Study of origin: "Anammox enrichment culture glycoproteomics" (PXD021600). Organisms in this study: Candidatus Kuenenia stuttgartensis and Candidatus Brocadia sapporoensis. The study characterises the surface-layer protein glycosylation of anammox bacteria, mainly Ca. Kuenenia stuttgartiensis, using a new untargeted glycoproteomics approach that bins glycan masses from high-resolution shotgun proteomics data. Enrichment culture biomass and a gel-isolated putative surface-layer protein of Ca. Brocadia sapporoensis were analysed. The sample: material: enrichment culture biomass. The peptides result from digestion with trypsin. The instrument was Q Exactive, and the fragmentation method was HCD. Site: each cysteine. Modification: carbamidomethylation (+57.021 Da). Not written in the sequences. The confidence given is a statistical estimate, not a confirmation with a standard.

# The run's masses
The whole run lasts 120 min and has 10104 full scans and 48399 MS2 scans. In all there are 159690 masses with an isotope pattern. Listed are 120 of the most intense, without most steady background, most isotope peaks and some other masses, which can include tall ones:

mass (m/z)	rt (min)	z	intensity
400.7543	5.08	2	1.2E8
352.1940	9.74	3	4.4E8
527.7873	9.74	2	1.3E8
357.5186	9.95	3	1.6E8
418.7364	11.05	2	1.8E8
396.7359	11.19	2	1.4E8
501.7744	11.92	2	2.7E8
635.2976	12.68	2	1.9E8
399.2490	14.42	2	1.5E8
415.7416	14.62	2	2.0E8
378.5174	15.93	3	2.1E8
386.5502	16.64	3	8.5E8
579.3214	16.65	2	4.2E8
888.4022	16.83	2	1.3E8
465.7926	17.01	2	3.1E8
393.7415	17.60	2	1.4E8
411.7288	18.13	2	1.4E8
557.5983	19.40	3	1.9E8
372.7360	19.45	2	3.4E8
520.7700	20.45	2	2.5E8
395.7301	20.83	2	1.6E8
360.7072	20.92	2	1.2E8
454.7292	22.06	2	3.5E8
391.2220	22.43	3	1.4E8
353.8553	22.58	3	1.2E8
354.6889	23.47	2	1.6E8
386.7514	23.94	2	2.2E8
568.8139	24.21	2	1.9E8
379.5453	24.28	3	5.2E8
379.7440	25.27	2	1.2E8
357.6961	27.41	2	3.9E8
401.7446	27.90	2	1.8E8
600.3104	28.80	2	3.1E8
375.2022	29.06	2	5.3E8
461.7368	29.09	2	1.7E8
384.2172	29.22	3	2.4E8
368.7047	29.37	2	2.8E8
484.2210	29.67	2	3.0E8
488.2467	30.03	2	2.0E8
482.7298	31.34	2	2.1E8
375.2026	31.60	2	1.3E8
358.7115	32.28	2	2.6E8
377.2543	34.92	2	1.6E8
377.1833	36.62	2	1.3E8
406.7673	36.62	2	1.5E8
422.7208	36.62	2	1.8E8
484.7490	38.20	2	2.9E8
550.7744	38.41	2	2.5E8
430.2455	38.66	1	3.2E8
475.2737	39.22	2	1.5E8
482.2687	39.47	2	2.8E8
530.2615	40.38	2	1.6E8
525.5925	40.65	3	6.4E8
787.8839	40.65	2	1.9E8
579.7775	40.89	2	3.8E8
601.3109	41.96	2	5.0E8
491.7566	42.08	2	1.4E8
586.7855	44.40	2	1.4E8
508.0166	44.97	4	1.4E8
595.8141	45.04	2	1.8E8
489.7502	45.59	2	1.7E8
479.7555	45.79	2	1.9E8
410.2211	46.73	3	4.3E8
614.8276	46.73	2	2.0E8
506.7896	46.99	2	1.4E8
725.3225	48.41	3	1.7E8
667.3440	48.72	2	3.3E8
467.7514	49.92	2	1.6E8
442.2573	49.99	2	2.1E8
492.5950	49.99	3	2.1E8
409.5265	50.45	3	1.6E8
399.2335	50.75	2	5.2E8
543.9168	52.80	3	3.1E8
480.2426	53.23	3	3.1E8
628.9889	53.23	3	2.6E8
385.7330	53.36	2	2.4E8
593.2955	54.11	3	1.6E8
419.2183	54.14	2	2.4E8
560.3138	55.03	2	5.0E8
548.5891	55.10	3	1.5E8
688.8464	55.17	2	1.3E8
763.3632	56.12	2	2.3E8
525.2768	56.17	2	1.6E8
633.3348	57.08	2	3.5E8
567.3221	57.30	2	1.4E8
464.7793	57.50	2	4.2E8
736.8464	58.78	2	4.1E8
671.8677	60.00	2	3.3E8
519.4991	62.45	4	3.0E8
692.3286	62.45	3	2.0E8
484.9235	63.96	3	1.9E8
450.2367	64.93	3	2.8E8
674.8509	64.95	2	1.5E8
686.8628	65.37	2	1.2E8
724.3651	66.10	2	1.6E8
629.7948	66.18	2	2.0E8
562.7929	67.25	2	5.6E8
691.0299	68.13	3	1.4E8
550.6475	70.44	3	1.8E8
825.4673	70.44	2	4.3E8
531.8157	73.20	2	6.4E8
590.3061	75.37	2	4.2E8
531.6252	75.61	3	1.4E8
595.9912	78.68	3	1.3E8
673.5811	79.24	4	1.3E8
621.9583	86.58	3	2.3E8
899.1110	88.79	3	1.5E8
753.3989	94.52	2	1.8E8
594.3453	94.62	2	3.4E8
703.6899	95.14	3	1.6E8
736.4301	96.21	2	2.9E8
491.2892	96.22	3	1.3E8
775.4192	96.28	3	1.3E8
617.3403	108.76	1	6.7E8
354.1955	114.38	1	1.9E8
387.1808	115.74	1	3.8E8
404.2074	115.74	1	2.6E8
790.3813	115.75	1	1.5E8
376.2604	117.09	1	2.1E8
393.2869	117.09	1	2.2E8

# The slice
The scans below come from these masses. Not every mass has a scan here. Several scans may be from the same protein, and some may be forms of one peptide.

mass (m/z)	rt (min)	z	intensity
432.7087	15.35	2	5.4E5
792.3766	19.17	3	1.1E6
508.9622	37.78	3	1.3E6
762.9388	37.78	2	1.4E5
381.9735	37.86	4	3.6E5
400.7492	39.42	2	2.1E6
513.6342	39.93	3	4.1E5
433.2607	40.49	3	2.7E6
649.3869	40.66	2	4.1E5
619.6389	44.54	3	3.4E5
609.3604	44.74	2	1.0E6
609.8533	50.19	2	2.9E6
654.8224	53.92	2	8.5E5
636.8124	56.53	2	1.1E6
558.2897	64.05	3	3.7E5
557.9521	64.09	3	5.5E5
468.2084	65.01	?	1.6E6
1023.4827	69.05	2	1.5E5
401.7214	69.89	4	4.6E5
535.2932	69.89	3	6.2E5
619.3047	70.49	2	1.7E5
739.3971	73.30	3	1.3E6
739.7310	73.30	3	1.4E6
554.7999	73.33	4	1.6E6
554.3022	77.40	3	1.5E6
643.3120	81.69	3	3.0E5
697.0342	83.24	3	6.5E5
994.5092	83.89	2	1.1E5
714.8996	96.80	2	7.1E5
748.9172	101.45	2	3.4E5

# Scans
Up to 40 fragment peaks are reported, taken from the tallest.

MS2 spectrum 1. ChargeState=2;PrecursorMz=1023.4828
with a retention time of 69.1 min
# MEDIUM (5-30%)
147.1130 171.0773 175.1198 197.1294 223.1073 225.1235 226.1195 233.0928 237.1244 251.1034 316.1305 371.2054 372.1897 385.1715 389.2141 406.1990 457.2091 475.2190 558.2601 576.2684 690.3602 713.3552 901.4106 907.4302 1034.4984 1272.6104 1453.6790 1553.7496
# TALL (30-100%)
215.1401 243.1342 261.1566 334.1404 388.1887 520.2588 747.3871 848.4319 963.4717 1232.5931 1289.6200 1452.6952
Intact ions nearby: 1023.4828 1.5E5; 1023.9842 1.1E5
Putative IDs:
  EIYSTYGPTADTGGLMQNK (confidence 0.99)
Fragment assignments: y1+ = 147.1130; y2+ = 261.1566; y3+ = 389.2141; y4+ = 520.2588; y6+ = 690.3602; y7+ = 747.3871; y8+ = 848.4319; y9+ = 963.4717; y10+ = 1034.4984; y12+ = 1232.5931; y13+ = 1289.6200; y14+ = 1452.6952; y15+ = 1553.7496; b2+ = 243.1342; b3+ = 406.1990; y3-H2O+ = 371.2054; y3-NH3+ = 372.1897; y13-NH3+ = 1272.6104; b2-H2O+ = 225.1235; b3-H2O+ = 388.1887; b4-H2O+ = 475.2190; b5-H2O+ = 576.2684; a2+ = 215.1401; internal YS-CO = 223.1073; internal YS-H2O = 233.0928; internal YS = 251.1034; internal PTAD = 385.1715

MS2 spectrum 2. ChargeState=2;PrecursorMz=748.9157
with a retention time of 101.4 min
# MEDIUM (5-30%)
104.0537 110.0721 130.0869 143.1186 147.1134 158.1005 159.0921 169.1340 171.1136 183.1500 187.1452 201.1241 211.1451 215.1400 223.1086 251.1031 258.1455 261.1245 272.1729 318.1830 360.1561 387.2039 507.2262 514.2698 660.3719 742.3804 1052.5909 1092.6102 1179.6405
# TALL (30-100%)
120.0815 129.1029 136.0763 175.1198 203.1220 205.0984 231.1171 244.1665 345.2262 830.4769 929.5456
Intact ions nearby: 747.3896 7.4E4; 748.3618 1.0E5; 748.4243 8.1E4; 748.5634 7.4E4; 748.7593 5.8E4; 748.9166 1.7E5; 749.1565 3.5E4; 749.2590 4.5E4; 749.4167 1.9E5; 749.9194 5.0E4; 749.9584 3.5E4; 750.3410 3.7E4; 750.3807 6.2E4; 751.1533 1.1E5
Putative IDs:
  FGLSYVGISLDGLR (confidence 0.99)
Fragment assignments: y1+ = 175.1198; y3+ = 345.2262; y6+ = 660.3719; y8+ = 830.4769; y9+ = 929.5456; y10+ = 1092.6102; y11+ = 1179.6405; b2+ = 205.0984; b3+ = 318.1830; b4-H2O+ = 387.2039; internal GL-CO = 143.1186; internal GL = 171.1136; internal LS = 201.1241; internal SY-CO = 223.1086; internal SY = 251.1031; internal GLS = 258.1455; imm(F) = 120.0815; imm(Y) = 136.0763

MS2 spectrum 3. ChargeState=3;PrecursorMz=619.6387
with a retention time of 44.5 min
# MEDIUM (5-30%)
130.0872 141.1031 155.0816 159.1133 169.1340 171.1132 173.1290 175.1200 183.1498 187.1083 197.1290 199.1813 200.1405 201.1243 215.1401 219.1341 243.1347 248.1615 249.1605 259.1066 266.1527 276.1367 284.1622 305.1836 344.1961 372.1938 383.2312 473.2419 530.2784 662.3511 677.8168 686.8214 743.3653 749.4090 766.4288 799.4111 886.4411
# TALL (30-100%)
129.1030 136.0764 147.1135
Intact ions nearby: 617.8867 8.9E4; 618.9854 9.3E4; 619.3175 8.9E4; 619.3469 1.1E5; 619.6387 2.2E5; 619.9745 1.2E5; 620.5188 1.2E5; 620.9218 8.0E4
Putative IDs:
  GSNLIEEDLSHEETRK (confidence 0.99)
Fragment assignments: y1+ = 147.1135; y5+ = 662.3511; y6+ = 799.4111; y7+ = 886.4411; y11++ = 686.8214; b3+ = 259.1066; b4+ = 372.1938; b7+ = 743.3653; y1-H2O+ = 129.1030; y1-NH3+ = 130.0872; y11-H2O++ = 677.8168; a4+ = 344.1961

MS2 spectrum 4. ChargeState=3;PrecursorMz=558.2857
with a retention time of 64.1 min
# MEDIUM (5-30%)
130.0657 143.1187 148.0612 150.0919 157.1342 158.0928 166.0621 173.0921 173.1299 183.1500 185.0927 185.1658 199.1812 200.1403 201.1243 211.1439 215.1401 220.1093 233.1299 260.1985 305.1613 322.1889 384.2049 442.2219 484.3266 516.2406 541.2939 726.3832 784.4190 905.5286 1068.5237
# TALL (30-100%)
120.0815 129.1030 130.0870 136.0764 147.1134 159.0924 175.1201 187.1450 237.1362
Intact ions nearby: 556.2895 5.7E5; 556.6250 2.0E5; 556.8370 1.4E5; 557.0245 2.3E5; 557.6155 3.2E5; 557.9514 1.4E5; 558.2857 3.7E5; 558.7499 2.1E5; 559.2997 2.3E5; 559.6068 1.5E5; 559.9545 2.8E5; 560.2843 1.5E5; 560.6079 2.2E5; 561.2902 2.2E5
Putative IDs:
  TLTTWSTFKDDDLK with an M+2 precursor (confidence 0.80)
Fragment assignments: y1+ = 147.1134; y2+ = 260.1985; y9+ = 1068.5237; b2+ = 215.1401; y1-H2O+ = 129.1030; y1-NH3+ = 130.0870; a2+ = 187.1450; imm(F) = 120.0815; imm(W) = 159.0924

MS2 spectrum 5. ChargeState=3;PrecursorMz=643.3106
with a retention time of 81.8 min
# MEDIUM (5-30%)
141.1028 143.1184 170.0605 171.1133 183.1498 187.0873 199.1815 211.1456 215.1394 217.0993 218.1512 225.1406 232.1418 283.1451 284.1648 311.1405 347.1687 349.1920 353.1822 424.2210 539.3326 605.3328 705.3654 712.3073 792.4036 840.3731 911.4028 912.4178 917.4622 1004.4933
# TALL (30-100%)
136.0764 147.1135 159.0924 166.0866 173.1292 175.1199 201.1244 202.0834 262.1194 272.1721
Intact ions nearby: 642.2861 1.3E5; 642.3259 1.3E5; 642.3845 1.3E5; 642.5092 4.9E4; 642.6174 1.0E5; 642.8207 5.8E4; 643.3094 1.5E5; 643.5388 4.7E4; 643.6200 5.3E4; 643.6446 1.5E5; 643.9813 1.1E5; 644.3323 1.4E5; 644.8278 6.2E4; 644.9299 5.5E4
Putative IDs:
  KFSEIWEDTSNELMAK (confidence 0.90)
Fragment assignments: y1+ = 147.1135; y2+ = 218.1512; y3+ = 349.1920; y6+ = 705.3654; y6++ = 353.1822; y7+ = 792.4036; b5+ = 605.3328; y2-NH3+ = 201.1244; imm(W) = 159.0924

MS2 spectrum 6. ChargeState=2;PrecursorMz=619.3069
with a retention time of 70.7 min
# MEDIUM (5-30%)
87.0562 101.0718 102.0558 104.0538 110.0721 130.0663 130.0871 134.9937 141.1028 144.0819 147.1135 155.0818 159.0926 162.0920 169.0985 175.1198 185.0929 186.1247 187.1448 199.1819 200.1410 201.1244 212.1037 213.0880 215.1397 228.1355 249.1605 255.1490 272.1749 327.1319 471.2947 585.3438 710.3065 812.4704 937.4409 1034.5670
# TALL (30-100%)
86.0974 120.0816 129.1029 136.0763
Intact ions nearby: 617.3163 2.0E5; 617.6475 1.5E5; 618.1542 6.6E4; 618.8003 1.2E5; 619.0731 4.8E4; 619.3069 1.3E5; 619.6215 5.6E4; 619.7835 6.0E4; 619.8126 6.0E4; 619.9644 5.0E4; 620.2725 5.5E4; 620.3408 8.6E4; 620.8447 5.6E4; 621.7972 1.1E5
Putative IDs:
  WLNICGGNFR with an M+1 precursor (confidence 0.35)
Fragment assignments: y1+ = 175.1198; y6+ = 710.3065; y8+ = 937.4409; a2+ = 272.1749; imm(L/I) = 86.0974; imm(N) = 87.0562; imm(F) = 120.0816; imm(W) = 159.0926

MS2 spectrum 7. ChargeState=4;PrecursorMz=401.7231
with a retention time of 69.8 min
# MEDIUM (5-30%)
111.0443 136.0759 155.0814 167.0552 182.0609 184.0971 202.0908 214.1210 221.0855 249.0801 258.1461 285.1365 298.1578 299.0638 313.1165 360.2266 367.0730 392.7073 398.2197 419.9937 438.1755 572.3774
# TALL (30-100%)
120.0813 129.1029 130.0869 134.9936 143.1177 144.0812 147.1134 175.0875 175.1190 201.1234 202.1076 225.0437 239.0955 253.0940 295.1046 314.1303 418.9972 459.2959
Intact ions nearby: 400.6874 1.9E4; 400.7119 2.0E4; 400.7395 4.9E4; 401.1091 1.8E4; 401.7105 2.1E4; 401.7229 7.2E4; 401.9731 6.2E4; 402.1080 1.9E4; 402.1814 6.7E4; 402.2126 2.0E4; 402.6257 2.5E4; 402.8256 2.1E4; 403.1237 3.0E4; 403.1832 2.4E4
Putative IDs:
  NAHDIPGIFHLIEK (confidence 0.60)
Fragment assignments: y1+ = 147.1134; b4+ = 438.1755; y1-H2O+ = 129.1029; y1-NH3+ = 130.0869; y2-H2O+ = 258.1461; imm(F) = 120.0813

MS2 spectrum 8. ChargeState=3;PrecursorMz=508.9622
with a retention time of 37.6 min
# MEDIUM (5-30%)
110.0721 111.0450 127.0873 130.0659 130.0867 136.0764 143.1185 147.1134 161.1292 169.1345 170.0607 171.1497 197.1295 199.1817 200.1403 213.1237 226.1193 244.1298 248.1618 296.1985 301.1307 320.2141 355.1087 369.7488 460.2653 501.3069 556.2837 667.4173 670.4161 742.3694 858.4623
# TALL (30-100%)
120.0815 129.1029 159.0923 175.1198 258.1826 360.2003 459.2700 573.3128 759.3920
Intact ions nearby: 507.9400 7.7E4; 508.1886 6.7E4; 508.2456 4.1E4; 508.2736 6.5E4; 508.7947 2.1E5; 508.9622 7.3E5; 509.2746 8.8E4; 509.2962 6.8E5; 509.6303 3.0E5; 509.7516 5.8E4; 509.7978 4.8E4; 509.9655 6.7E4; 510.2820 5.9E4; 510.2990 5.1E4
Putative IDs:
  DKKPVVVWNVGQR (confidence 0.98)
Fragment assignments: y1+ = 175.1198; y3+ = 360.2003; y4+ = 459.2700; y5+ = 573.3128; y6+ = 759.3920; y7+ = 858.4623; b2+ = 244.1298; b6+ = 667.4173; y5-NH3+ = 556.2837; y6-NH3+ = 742.3694; b2-H2O+ = 226.1193; internal PV-CO = 169.1345; internal PV = 197.1295; internal PVV = 296.1985; internal WN = 301.1307; imm(W) = 159.0923

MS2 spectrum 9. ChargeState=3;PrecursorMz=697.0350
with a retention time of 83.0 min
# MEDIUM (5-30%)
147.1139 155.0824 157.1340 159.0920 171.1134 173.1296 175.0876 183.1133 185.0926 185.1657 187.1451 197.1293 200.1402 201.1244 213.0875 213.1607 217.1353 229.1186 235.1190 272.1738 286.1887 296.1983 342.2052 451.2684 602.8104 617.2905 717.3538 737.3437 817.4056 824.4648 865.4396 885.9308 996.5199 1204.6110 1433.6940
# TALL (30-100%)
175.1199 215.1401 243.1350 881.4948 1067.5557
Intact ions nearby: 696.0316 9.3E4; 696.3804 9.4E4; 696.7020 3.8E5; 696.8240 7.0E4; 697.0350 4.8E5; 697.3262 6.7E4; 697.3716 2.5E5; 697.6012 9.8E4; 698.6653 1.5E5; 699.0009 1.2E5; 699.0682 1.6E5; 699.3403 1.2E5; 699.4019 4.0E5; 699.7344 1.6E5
Putative IDs:
  IEVLTVDNHADGPYIYLR with an M+1 precursor (confidence 0.99)
Fragment assignments: y1+ = 175.1199; y3+ = 451.2684; y6+ = 824.4648; y7+ = 881.4948; y8+ = 996.5199; y9+ = 1067.5557; y10+ = 1204.6110; y10++ = 602.8104; y12+ = 1433.6940; y12++ = 717.3538; y14++ = 817.4056; b2+ = 243.1350; b3+ = 342.2052; y15-NH3++ = 865.4396; a2+ = 215.1401; internal GP = 155.0824; internal TV-CO = 173.1296; internal TV-H2O = 183.1133; internal VL-CO = 185.1657; internal TV = 201.1244; internal VL = 213.1607; internal EV = 229.1186

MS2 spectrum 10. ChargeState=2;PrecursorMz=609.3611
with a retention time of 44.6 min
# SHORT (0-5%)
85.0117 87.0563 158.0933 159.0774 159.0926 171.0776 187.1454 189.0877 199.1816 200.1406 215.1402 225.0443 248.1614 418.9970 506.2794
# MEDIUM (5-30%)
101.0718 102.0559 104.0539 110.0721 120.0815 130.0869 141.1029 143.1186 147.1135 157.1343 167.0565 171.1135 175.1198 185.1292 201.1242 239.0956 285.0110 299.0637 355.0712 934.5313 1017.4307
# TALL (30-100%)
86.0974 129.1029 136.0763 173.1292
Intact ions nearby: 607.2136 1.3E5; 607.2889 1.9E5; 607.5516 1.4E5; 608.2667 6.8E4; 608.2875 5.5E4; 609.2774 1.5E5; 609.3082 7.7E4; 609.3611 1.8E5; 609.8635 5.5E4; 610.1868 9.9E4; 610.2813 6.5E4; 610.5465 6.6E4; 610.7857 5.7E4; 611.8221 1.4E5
Putative IDs:
  AVISTNGTLITK (confidence 0.90)
Fragment assignments: y1+ = 147.1135; y2+ = 248.1614; y9+ = 934.5313; b2+ = 171.1135; y1-H2O+ = 129.1029; y1-NH3+ = 130.0869; a2+ = 143.1186; imm(L/I) = 86.0974; imm(N) = 87.0563

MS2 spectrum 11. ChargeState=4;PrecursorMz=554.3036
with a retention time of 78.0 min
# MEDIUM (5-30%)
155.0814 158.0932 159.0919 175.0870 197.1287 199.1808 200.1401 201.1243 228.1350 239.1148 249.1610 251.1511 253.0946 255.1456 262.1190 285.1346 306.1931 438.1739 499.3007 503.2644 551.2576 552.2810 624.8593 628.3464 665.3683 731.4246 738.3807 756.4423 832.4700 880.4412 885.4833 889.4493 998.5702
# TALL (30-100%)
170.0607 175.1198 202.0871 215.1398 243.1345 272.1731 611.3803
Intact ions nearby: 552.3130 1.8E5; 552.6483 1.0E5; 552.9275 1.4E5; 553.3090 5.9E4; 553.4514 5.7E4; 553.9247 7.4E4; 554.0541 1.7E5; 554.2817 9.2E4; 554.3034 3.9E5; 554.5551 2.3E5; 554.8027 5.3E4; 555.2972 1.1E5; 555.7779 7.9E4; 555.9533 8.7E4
Putative IDs:
  NAHDIPGIFHLIEKENIPR with an M+1 precursor (confidence 0.99)
Fragment assignments: y1+ = 175.1198; y2+ = 272.1731; y4+ = 499.3007; y5+ = 628.3464; y6+ = 756.4423; y7+ = 885.4833; y8+ = 998.5702; y10++ = 624.8593; b4+ = 438.1739; b5+ = 551.2576; y2-NH3+ = 255.1456; a2+ = 158.0932

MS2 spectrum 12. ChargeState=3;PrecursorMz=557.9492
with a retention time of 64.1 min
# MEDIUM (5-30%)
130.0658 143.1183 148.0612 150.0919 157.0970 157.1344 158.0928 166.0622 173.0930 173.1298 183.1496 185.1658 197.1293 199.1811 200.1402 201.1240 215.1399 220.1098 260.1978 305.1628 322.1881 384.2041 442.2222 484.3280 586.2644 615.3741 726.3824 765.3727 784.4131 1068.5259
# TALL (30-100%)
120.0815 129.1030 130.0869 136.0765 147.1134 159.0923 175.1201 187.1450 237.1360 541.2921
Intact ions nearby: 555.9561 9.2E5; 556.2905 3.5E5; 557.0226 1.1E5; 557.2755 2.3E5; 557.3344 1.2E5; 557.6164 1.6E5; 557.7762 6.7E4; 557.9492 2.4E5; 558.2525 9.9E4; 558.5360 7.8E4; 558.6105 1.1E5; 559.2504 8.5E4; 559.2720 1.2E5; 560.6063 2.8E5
Putative IDs:
  TLTTWSTFKDDDLK with an M+1 precursor (confidence 0.75)
Fragment assignments: y1+ = 147.1134; y2+ = 260.1978; y9+ = 1068.5259; b2+ = 215.1399; y1-H2O+ = 129.1030; y1-NH3+ = 130.0869; b2-H2O+ = 197.1293; a2+ = 187.1450; imm(F) = 120.0815; imm(W) = 159.0923

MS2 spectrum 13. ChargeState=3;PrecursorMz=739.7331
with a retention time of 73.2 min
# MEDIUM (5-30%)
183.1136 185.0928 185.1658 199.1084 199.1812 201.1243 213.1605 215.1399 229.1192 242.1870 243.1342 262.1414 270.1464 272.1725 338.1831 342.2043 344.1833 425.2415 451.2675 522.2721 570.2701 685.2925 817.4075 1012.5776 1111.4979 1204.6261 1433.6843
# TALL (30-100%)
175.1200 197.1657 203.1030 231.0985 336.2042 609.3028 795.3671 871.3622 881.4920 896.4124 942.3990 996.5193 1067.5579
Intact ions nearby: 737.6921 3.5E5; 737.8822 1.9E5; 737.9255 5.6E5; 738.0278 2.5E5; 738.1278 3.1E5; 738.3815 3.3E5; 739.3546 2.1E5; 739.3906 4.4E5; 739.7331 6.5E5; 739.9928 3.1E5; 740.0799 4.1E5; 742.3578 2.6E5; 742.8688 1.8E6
Putative IDs:
  KIEVLTVDNHADGPYIYLR with an M+1 precursor (confidence 0.98)
Fragment assignments: y1+ = 175.1200; y3+ = 451.2675; y7+ = 881.4920; y8+ = 996.5193; y9+ = 1067.5579; y10+ = 1204.6261; y12+ = 1433.6843; y14++ = 817.4075; b2+ = 242.1870; b9+ = 1012.5776; internal IEV = 342.2043

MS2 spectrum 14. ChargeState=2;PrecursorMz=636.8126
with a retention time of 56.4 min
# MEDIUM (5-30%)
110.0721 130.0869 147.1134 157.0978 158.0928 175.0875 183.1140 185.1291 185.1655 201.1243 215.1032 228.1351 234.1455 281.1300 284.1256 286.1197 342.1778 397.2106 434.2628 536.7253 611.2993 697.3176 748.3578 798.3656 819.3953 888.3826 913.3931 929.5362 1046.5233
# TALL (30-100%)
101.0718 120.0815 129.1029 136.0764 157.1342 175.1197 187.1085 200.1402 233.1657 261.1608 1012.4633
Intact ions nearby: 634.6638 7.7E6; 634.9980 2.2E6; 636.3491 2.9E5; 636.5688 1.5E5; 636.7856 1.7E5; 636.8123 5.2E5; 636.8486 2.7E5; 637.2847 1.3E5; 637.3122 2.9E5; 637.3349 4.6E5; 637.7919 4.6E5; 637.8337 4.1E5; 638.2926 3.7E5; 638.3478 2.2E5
Putative IDs:
  FLVDTYETER (confidence 0.99)
Fragment assignments: y1+ = 175.1197; y5+ = 697.3176; y6+ = 798.3656; y7+ = 913.3931; y8+ = 1012.4633; b2+ = 261.1608; y1-NH3+ = 158.0928; a2+ = 233.1657; internal VD-CO = 187.1085; internal VD = 215.1032; imm(F) = 120.0815; imm(Y) = 136.0764
Apparently also in the isolation window: NINIAHMTFGR [z=2] - b2+ = 228.1351; b3+ = 342.1778; y5+ = 611.2993; y6+ = 748.3578; y7+ = 819.3953; y9+ = 1046.5233

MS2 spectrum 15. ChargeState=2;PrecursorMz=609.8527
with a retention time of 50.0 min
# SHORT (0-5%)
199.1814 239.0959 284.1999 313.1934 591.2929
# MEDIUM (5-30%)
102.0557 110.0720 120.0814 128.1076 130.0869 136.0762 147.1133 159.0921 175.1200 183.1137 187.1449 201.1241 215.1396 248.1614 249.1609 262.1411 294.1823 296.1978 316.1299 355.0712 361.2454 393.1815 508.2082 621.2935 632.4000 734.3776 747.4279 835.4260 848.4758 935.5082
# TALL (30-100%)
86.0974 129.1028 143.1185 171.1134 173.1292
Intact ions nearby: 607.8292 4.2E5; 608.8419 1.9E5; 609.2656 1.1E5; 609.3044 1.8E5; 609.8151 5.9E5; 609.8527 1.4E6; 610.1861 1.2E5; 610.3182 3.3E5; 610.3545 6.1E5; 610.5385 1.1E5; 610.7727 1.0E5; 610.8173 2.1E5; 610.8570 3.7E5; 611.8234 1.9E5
Against scan 10, this peptide measures about 0.98 Da heavier. The peaks in common include scan 10's b2+, y1+ and y2+. Moved by the same mass: that scan's y9+ to 935.5082.
Putative IDs:
  AVISTN(+0.98)GTLITK (confidence 0.99)
Fragment assignments: y1+ = 147.1133; y2+ = 248.1614; y3+ = 361.2454; y6+ = 632.4000; y7+ = 747.4279; y8+ = 848.4758; y9+ = 935.5082; b2+ = 171.1134; b3+ = 284.1999; y1-H2O+ = 129.1028; y1-NH3+ = 130.0869; a2+ = 143.1185; internal IS-CO = 173.1292; internal IS-H2O = 183.1137; internal TL-CO = 187.1449; internal IS = 201.1241; internal TL = 215.1396; imm(L/I) = 86.0974

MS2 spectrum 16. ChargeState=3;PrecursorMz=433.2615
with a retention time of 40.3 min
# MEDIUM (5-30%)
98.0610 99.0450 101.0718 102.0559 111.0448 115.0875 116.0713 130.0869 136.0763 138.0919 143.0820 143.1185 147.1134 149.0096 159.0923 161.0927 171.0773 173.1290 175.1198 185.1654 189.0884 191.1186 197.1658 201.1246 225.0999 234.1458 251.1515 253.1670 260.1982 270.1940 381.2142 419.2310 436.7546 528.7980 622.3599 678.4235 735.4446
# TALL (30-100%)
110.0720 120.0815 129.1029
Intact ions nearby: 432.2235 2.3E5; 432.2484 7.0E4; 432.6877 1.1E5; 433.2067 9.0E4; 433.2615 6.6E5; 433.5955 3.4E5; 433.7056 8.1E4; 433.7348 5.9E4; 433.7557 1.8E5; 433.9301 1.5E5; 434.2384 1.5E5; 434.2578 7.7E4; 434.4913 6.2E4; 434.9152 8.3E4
Putative IDs:
  KLPSHLLQFSK (confidence 0.99)
Fragment assignments: y1+ = 147.1134; y2+ = 234.1458; y3+ = 381.2142; y5+ = 622.3599; y6+ = 735.4446; y7++ = 436.7546; y9++ = 528.7980; y1-H2O+ = 129.1029; y1-NH3+ = 130.0869; imm(Q) = 101.0718; imm(H) = 110.0720; imm(F) = 120.0815

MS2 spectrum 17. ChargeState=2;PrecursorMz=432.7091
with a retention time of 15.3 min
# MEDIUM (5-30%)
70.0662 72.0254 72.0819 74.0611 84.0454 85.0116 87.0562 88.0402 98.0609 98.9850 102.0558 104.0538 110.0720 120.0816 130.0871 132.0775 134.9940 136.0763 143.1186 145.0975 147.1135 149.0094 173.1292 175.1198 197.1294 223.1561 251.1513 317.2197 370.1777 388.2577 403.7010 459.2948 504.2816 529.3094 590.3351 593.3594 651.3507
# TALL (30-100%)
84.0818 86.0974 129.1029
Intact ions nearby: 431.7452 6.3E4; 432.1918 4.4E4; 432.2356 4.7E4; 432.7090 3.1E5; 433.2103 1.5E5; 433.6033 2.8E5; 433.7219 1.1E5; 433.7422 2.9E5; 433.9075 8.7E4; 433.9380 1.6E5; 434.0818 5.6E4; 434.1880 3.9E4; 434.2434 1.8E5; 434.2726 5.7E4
Putative IDs:
  NCMAAGIK (confidence 0.99)
Fragment assignments: y1+ = 147.1135; y3+ = 317.2197; y4+ = 388.2577; y5+ = 459.2948; y6+ = 590.3351; y1-H2O+ = 129.1029; y1-NH3+ = 130.0871; a1+ = 87.0562; imm(K-NH3) = 84.0818; imm(L/I) = 86.0974; imm(M) = 104.0538

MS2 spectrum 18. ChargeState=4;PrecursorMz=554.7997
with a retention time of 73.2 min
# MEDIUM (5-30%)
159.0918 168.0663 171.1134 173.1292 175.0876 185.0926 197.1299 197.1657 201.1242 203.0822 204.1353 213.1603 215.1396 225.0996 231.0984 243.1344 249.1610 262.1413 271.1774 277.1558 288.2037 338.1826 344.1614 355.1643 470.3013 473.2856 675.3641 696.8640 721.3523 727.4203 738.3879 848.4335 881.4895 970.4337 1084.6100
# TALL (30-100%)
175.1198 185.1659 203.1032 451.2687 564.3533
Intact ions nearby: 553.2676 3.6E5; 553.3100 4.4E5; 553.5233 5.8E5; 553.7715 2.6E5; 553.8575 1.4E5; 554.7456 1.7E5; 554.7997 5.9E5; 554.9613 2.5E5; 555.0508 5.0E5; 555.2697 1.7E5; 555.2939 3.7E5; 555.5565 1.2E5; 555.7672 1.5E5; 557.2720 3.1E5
Putative IDs:
  KIEVLTVDNHADGPYIYLR (confidence 0.90)
Fragment assignments: y1+ = 175.1198; y2+ = 288.2037; y3+ = 451.2687; y4+ = 564.3533; y5+ = 727.4203; y7+ = 881.4895; b4+ = 470.3013; b13++ = 696.8640; y2-NH3+ = 271.1774

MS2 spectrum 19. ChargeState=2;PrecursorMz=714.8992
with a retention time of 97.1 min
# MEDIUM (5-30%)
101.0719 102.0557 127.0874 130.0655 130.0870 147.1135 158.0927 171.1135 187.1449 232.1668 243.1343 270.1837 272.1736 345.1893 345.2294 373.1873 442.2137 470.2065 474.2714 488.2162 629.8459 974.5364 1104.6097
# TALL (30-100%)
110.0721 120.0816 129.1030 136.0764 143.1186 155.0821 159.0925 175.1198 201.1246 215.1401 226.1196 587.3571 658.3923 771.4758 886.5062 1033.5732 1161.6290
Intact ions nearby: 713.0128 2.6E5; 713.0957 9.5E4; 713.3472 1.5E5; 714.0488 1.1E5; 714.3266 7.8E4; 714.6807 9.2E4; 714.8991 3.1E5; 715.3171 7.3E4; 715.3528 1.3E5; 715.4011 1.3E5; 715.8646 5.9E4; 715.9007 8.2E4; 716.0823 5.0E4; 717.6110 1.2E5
Putative IDs:
  GIPGAFDLAIEGIR (confidence 0.99)
Fragment assignments: y1+ = 175.1198; y3+ = 345.2294; y4+ = 474.2714; y5+ = 587.3571; y6+ = 658.3923; y7+ = 771.4758; y8+ = 886.5062; y9+ = 1033.5732; y10+ = 1104.6097; y11+ = 1161.6290; y12++ = 629.8459; b2+ = 171.1135; y1-NH3+ = 158.0927; a2+ = 143.1186; internal PG-CO = 127.0874; internal PG = 155.0821; internal IE-CO = 215.1401; internal PGA = 226.1196; internal IE = 243.1343; internal PGAF = 373.1873; internal PGAFD = 488.2162; imm(E) = 102.0557; imm(F) = 120.0816

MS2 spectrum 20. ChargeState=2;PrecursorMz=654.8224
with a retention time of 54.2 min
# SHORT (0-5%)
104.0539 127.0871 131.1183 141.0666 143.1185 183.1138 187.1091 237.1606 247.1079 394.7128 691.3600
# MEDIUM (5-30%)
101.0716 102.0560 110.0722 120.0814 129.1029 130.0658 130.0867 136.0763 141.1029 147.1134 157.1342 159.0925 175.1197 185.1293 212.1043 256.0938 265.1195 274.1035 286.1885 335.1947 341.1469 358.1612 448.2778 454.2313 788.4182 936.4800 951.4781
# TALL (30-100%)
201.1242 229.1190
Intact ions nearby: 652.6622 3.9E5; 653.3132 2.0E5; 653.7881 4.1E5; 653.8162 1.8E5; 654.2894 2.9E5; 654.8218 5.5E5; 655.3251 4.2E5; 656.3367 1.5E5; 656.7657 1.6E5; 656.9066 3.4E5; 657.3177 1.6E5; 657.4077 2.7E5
Putative IDs:
  DIEYPNELSTK (confidence 0.99)
Fragment assignments: y1+ = 147.1134; y3+ = 335.1947; y4+ = 448.2778; y6+ = 691.3600; y7+ = 788.4182; y7++ = 394.7128; y8+ = 951.4781; b2+ = 229.1190; b3+ = 358.1612; y1-H2O+ = 129.1029; y1-NH3+ = 130.0867; a2+ = 201.1242; internal PN = 212.1043; internal PNE = 341.1469; internal PNEL = 454.2313; imm(E) = 102.0560; imm(Y) = 136.0763

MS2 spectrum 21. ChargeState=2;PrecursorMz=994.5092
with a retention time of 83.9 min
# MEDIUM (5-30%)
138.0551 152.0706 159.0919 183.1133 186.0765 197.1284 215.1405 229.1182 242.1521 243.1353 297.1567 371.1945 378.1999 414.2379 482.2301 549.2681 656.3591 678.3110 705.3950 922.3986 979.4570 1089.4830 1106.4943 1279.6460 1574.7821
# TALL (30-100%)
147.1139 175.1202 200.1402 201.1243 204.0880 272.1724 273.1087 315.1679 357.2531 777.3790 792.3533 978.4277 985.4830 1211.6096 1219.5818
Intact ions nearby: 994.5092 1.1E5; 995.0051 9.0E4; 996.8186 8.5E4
Putative IDs:
  AKDVLELLQWNEGNSSGK (confidence 0.99)
Fragment assignments: y1+ = 147.1139; y4+ = 378.1999; y6+ = 549.2681; y7+ = 678.3110; y8+ = 792.3533; y9+ = 978.4277; y10+ = 1106.4943; y11+ = 1219.5818; y14+ = 1574.7821; b2+ = 200.1402; b3+ = 315.1679; b4+ = 414.2379; b6+ = 656.3591; b2-NH3+ = 183.1133; b3-H2O+ = 297.1567; imm(W) = 159.0919

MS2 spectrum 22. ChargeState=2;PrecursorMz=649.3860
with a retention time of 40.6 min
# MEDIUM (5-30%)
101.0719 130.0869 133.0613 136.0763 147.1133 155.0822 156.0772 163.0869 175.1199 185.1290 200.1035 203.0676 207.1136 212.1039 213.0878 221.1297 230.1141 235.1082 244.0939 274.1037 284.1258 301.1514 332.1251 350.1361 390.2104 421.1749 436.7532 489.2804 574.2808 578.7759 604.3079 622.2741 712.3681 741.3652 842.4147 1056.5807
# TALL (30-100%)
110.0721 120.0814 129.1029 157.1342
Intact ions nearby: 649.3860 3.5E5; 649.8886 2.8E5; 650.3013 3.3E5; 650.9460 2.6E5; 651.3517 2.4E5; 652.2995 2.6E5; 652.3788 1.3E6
Putative IDs:
  KLPSHLLQFSK (confidence 0.90)
Fragment assignments: y1+ = 147.1133; y7++ = 436.7532; y9+ = 1056.5807; y1-H2O+ = 129.1029; y1-NH3+ = 130.0869; imm(Q) = 101.0719; imm(H) = 110.0721; imm(F) = 120.0814

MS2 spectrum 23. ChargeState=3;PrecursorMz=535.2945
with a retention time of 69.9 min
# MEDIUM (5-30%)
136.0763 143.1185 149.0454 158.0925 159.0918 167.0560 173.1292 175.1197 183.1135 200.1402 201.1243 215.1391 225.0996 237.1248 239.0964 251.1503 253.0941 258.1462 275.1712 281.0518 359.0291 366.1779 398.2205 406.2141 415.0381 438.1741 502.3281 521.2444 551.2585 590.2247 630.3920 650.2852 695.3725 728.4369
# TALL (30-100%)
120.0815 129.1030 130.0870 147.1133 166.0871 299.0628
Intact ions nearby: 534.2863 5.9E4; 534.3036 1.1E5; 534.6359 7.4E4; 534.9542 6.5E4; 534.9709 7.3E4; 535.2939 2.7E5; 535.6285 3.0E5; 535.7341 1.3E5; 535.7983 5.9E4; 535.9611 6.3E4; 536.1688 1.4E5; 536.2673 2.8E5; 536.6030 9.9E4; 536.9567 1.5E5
Putative IDs:
  NAHDIPGIFHLIEK (confidence 0.90)
Fragment assignments: y1+ = 147.1133; y4+ = 502.3281; b4+ = 438.1741; b5+ = 551.2585; y1-H2O+ = 129.1030; y1-NH3+ = 130.0870; y2-H2O+ = 258.1462; a2+ = 158.0925; internal HDI = 366.1779; internal IFH = 398.2205; imm(F) = 120.0815

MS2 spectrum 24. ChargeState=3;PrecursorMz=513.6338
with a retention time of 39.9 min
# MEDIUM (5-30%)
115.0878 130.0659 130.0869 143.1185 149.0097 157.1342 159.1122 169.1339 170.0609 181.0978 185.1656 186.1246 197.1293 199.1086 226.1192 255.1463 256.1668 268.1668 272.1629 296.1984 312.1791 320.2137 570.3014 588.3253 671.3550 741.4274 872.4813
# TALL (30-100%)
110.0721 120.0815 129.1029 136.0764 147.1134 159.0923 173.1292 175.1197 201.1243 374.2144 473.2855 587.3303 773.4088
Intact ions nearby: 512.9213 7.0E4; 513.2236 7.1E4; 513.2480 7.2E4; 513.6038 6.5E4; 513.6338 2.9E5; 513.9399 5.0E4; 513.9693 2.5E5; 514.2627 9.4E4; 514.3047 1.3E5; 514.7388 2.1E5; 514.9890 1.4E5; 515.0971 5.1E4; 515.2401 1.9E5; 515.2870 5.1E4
Putative IDs: not identified

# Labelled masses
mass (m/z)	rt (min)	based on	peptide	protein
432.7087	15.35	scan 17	NCMAAGIK	moaA
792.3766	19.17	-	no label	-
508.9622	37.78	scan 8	DKKPVVVWNVGQR	moaA
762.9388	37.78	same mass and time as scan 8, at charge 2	DKKPVVVWNVGQR	moaA
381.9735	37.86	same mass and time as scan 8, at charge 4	DKKPVVVWNVGQR	moaA
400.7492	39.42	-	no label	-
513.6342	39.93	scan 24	no label	-
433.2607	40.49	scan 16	KLPSHLLQFSK	moaA
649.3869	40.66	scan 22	KLPSHLLQFSK	moaA
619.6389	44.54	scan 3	GSNLIEEDLSHEETRK	moaA
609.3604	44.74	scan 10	AVISTNGTLITK	moaA
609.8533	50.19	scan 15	AVISTN(+0.98)GTLITK	moaA
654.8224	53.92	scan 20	DIEYPNELSTK	moaA
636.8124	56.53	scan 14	FLVDTYETER	DinB family protein (Q1PV47)
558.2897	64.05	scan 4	TLTTWSTFKDDDLK with an M+2 precursor (uncertain)	DinB family protein (Q1PV47), if the peptide is right
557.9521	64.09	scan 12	TLTTWSTFKDDDLK with an M+1 precursor (uncertain)	DinB family protein (Q1PV47), if the peptide is right
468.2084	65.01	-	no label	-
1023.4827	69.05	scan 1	EIYSTYGPTADTGGLMQNK	DinB family protein (Q1PV47)
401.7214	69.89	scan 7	NAHDIPGIFHLIEK (uncertain)	moaA, if the peptide is right
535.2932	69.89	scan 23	NAHDIPGIFHLIEK	moaA
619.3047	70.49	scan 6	WLNICGGNFR with an M+1 precursor (only a guess)	moaA, if the peptide is right
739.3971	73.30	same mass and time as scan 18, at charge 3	KIEVLTVDNHADGPYIYLR	moaA
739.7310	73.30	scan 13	KIEVLTVDNHADGPYIYLR with an M+1 precursor	moaA
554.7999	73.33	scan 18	KIEVLTVDNHADGPYIYLR	moaA
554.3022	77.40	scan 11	NAHDIPGIFHLIEKENIPR with an M+1 precursor	moaA
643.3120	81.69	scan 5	KFSEIWEDTSNELMAK	moaA
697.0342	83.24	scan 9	IEVLTVDNHADGPYIYLR with an M+1 precursor	moaA
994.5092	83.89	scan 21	AKDVLELLQWNEGNSSGK	moaA
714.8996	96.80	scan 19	GIPGAFDLAIEGIR	moaA
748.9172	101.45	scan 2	FGLSYVGISLDGLR	moaA

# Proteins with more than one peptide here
- Scans 1 and 14: 2 peptides of DinB family protein (KsCSTR_00880, Q1PV47, Kuenenia stuttgartiensis). These scans cover residues 5-14 and 144-162 of its 204 residues. Scans 4 and 12 may belong here too.
- Scans 2, 3, 5, 8, 9, 10, 11, 13, 15, 16, 17, 18, 19, 20, 21, 22 and 23: 14 peptides of Pre-heme d1 synthase (moaA, Q1Q045, Kuenenia stuttgartiensis). These scans cover residues 26-49, 63-73, 117-128, 137-150, 158-179, 190-208, 220-235, 253-271, 280-297 and 326-341 of its 408 residues. Scans 6 and 7 may belong here too.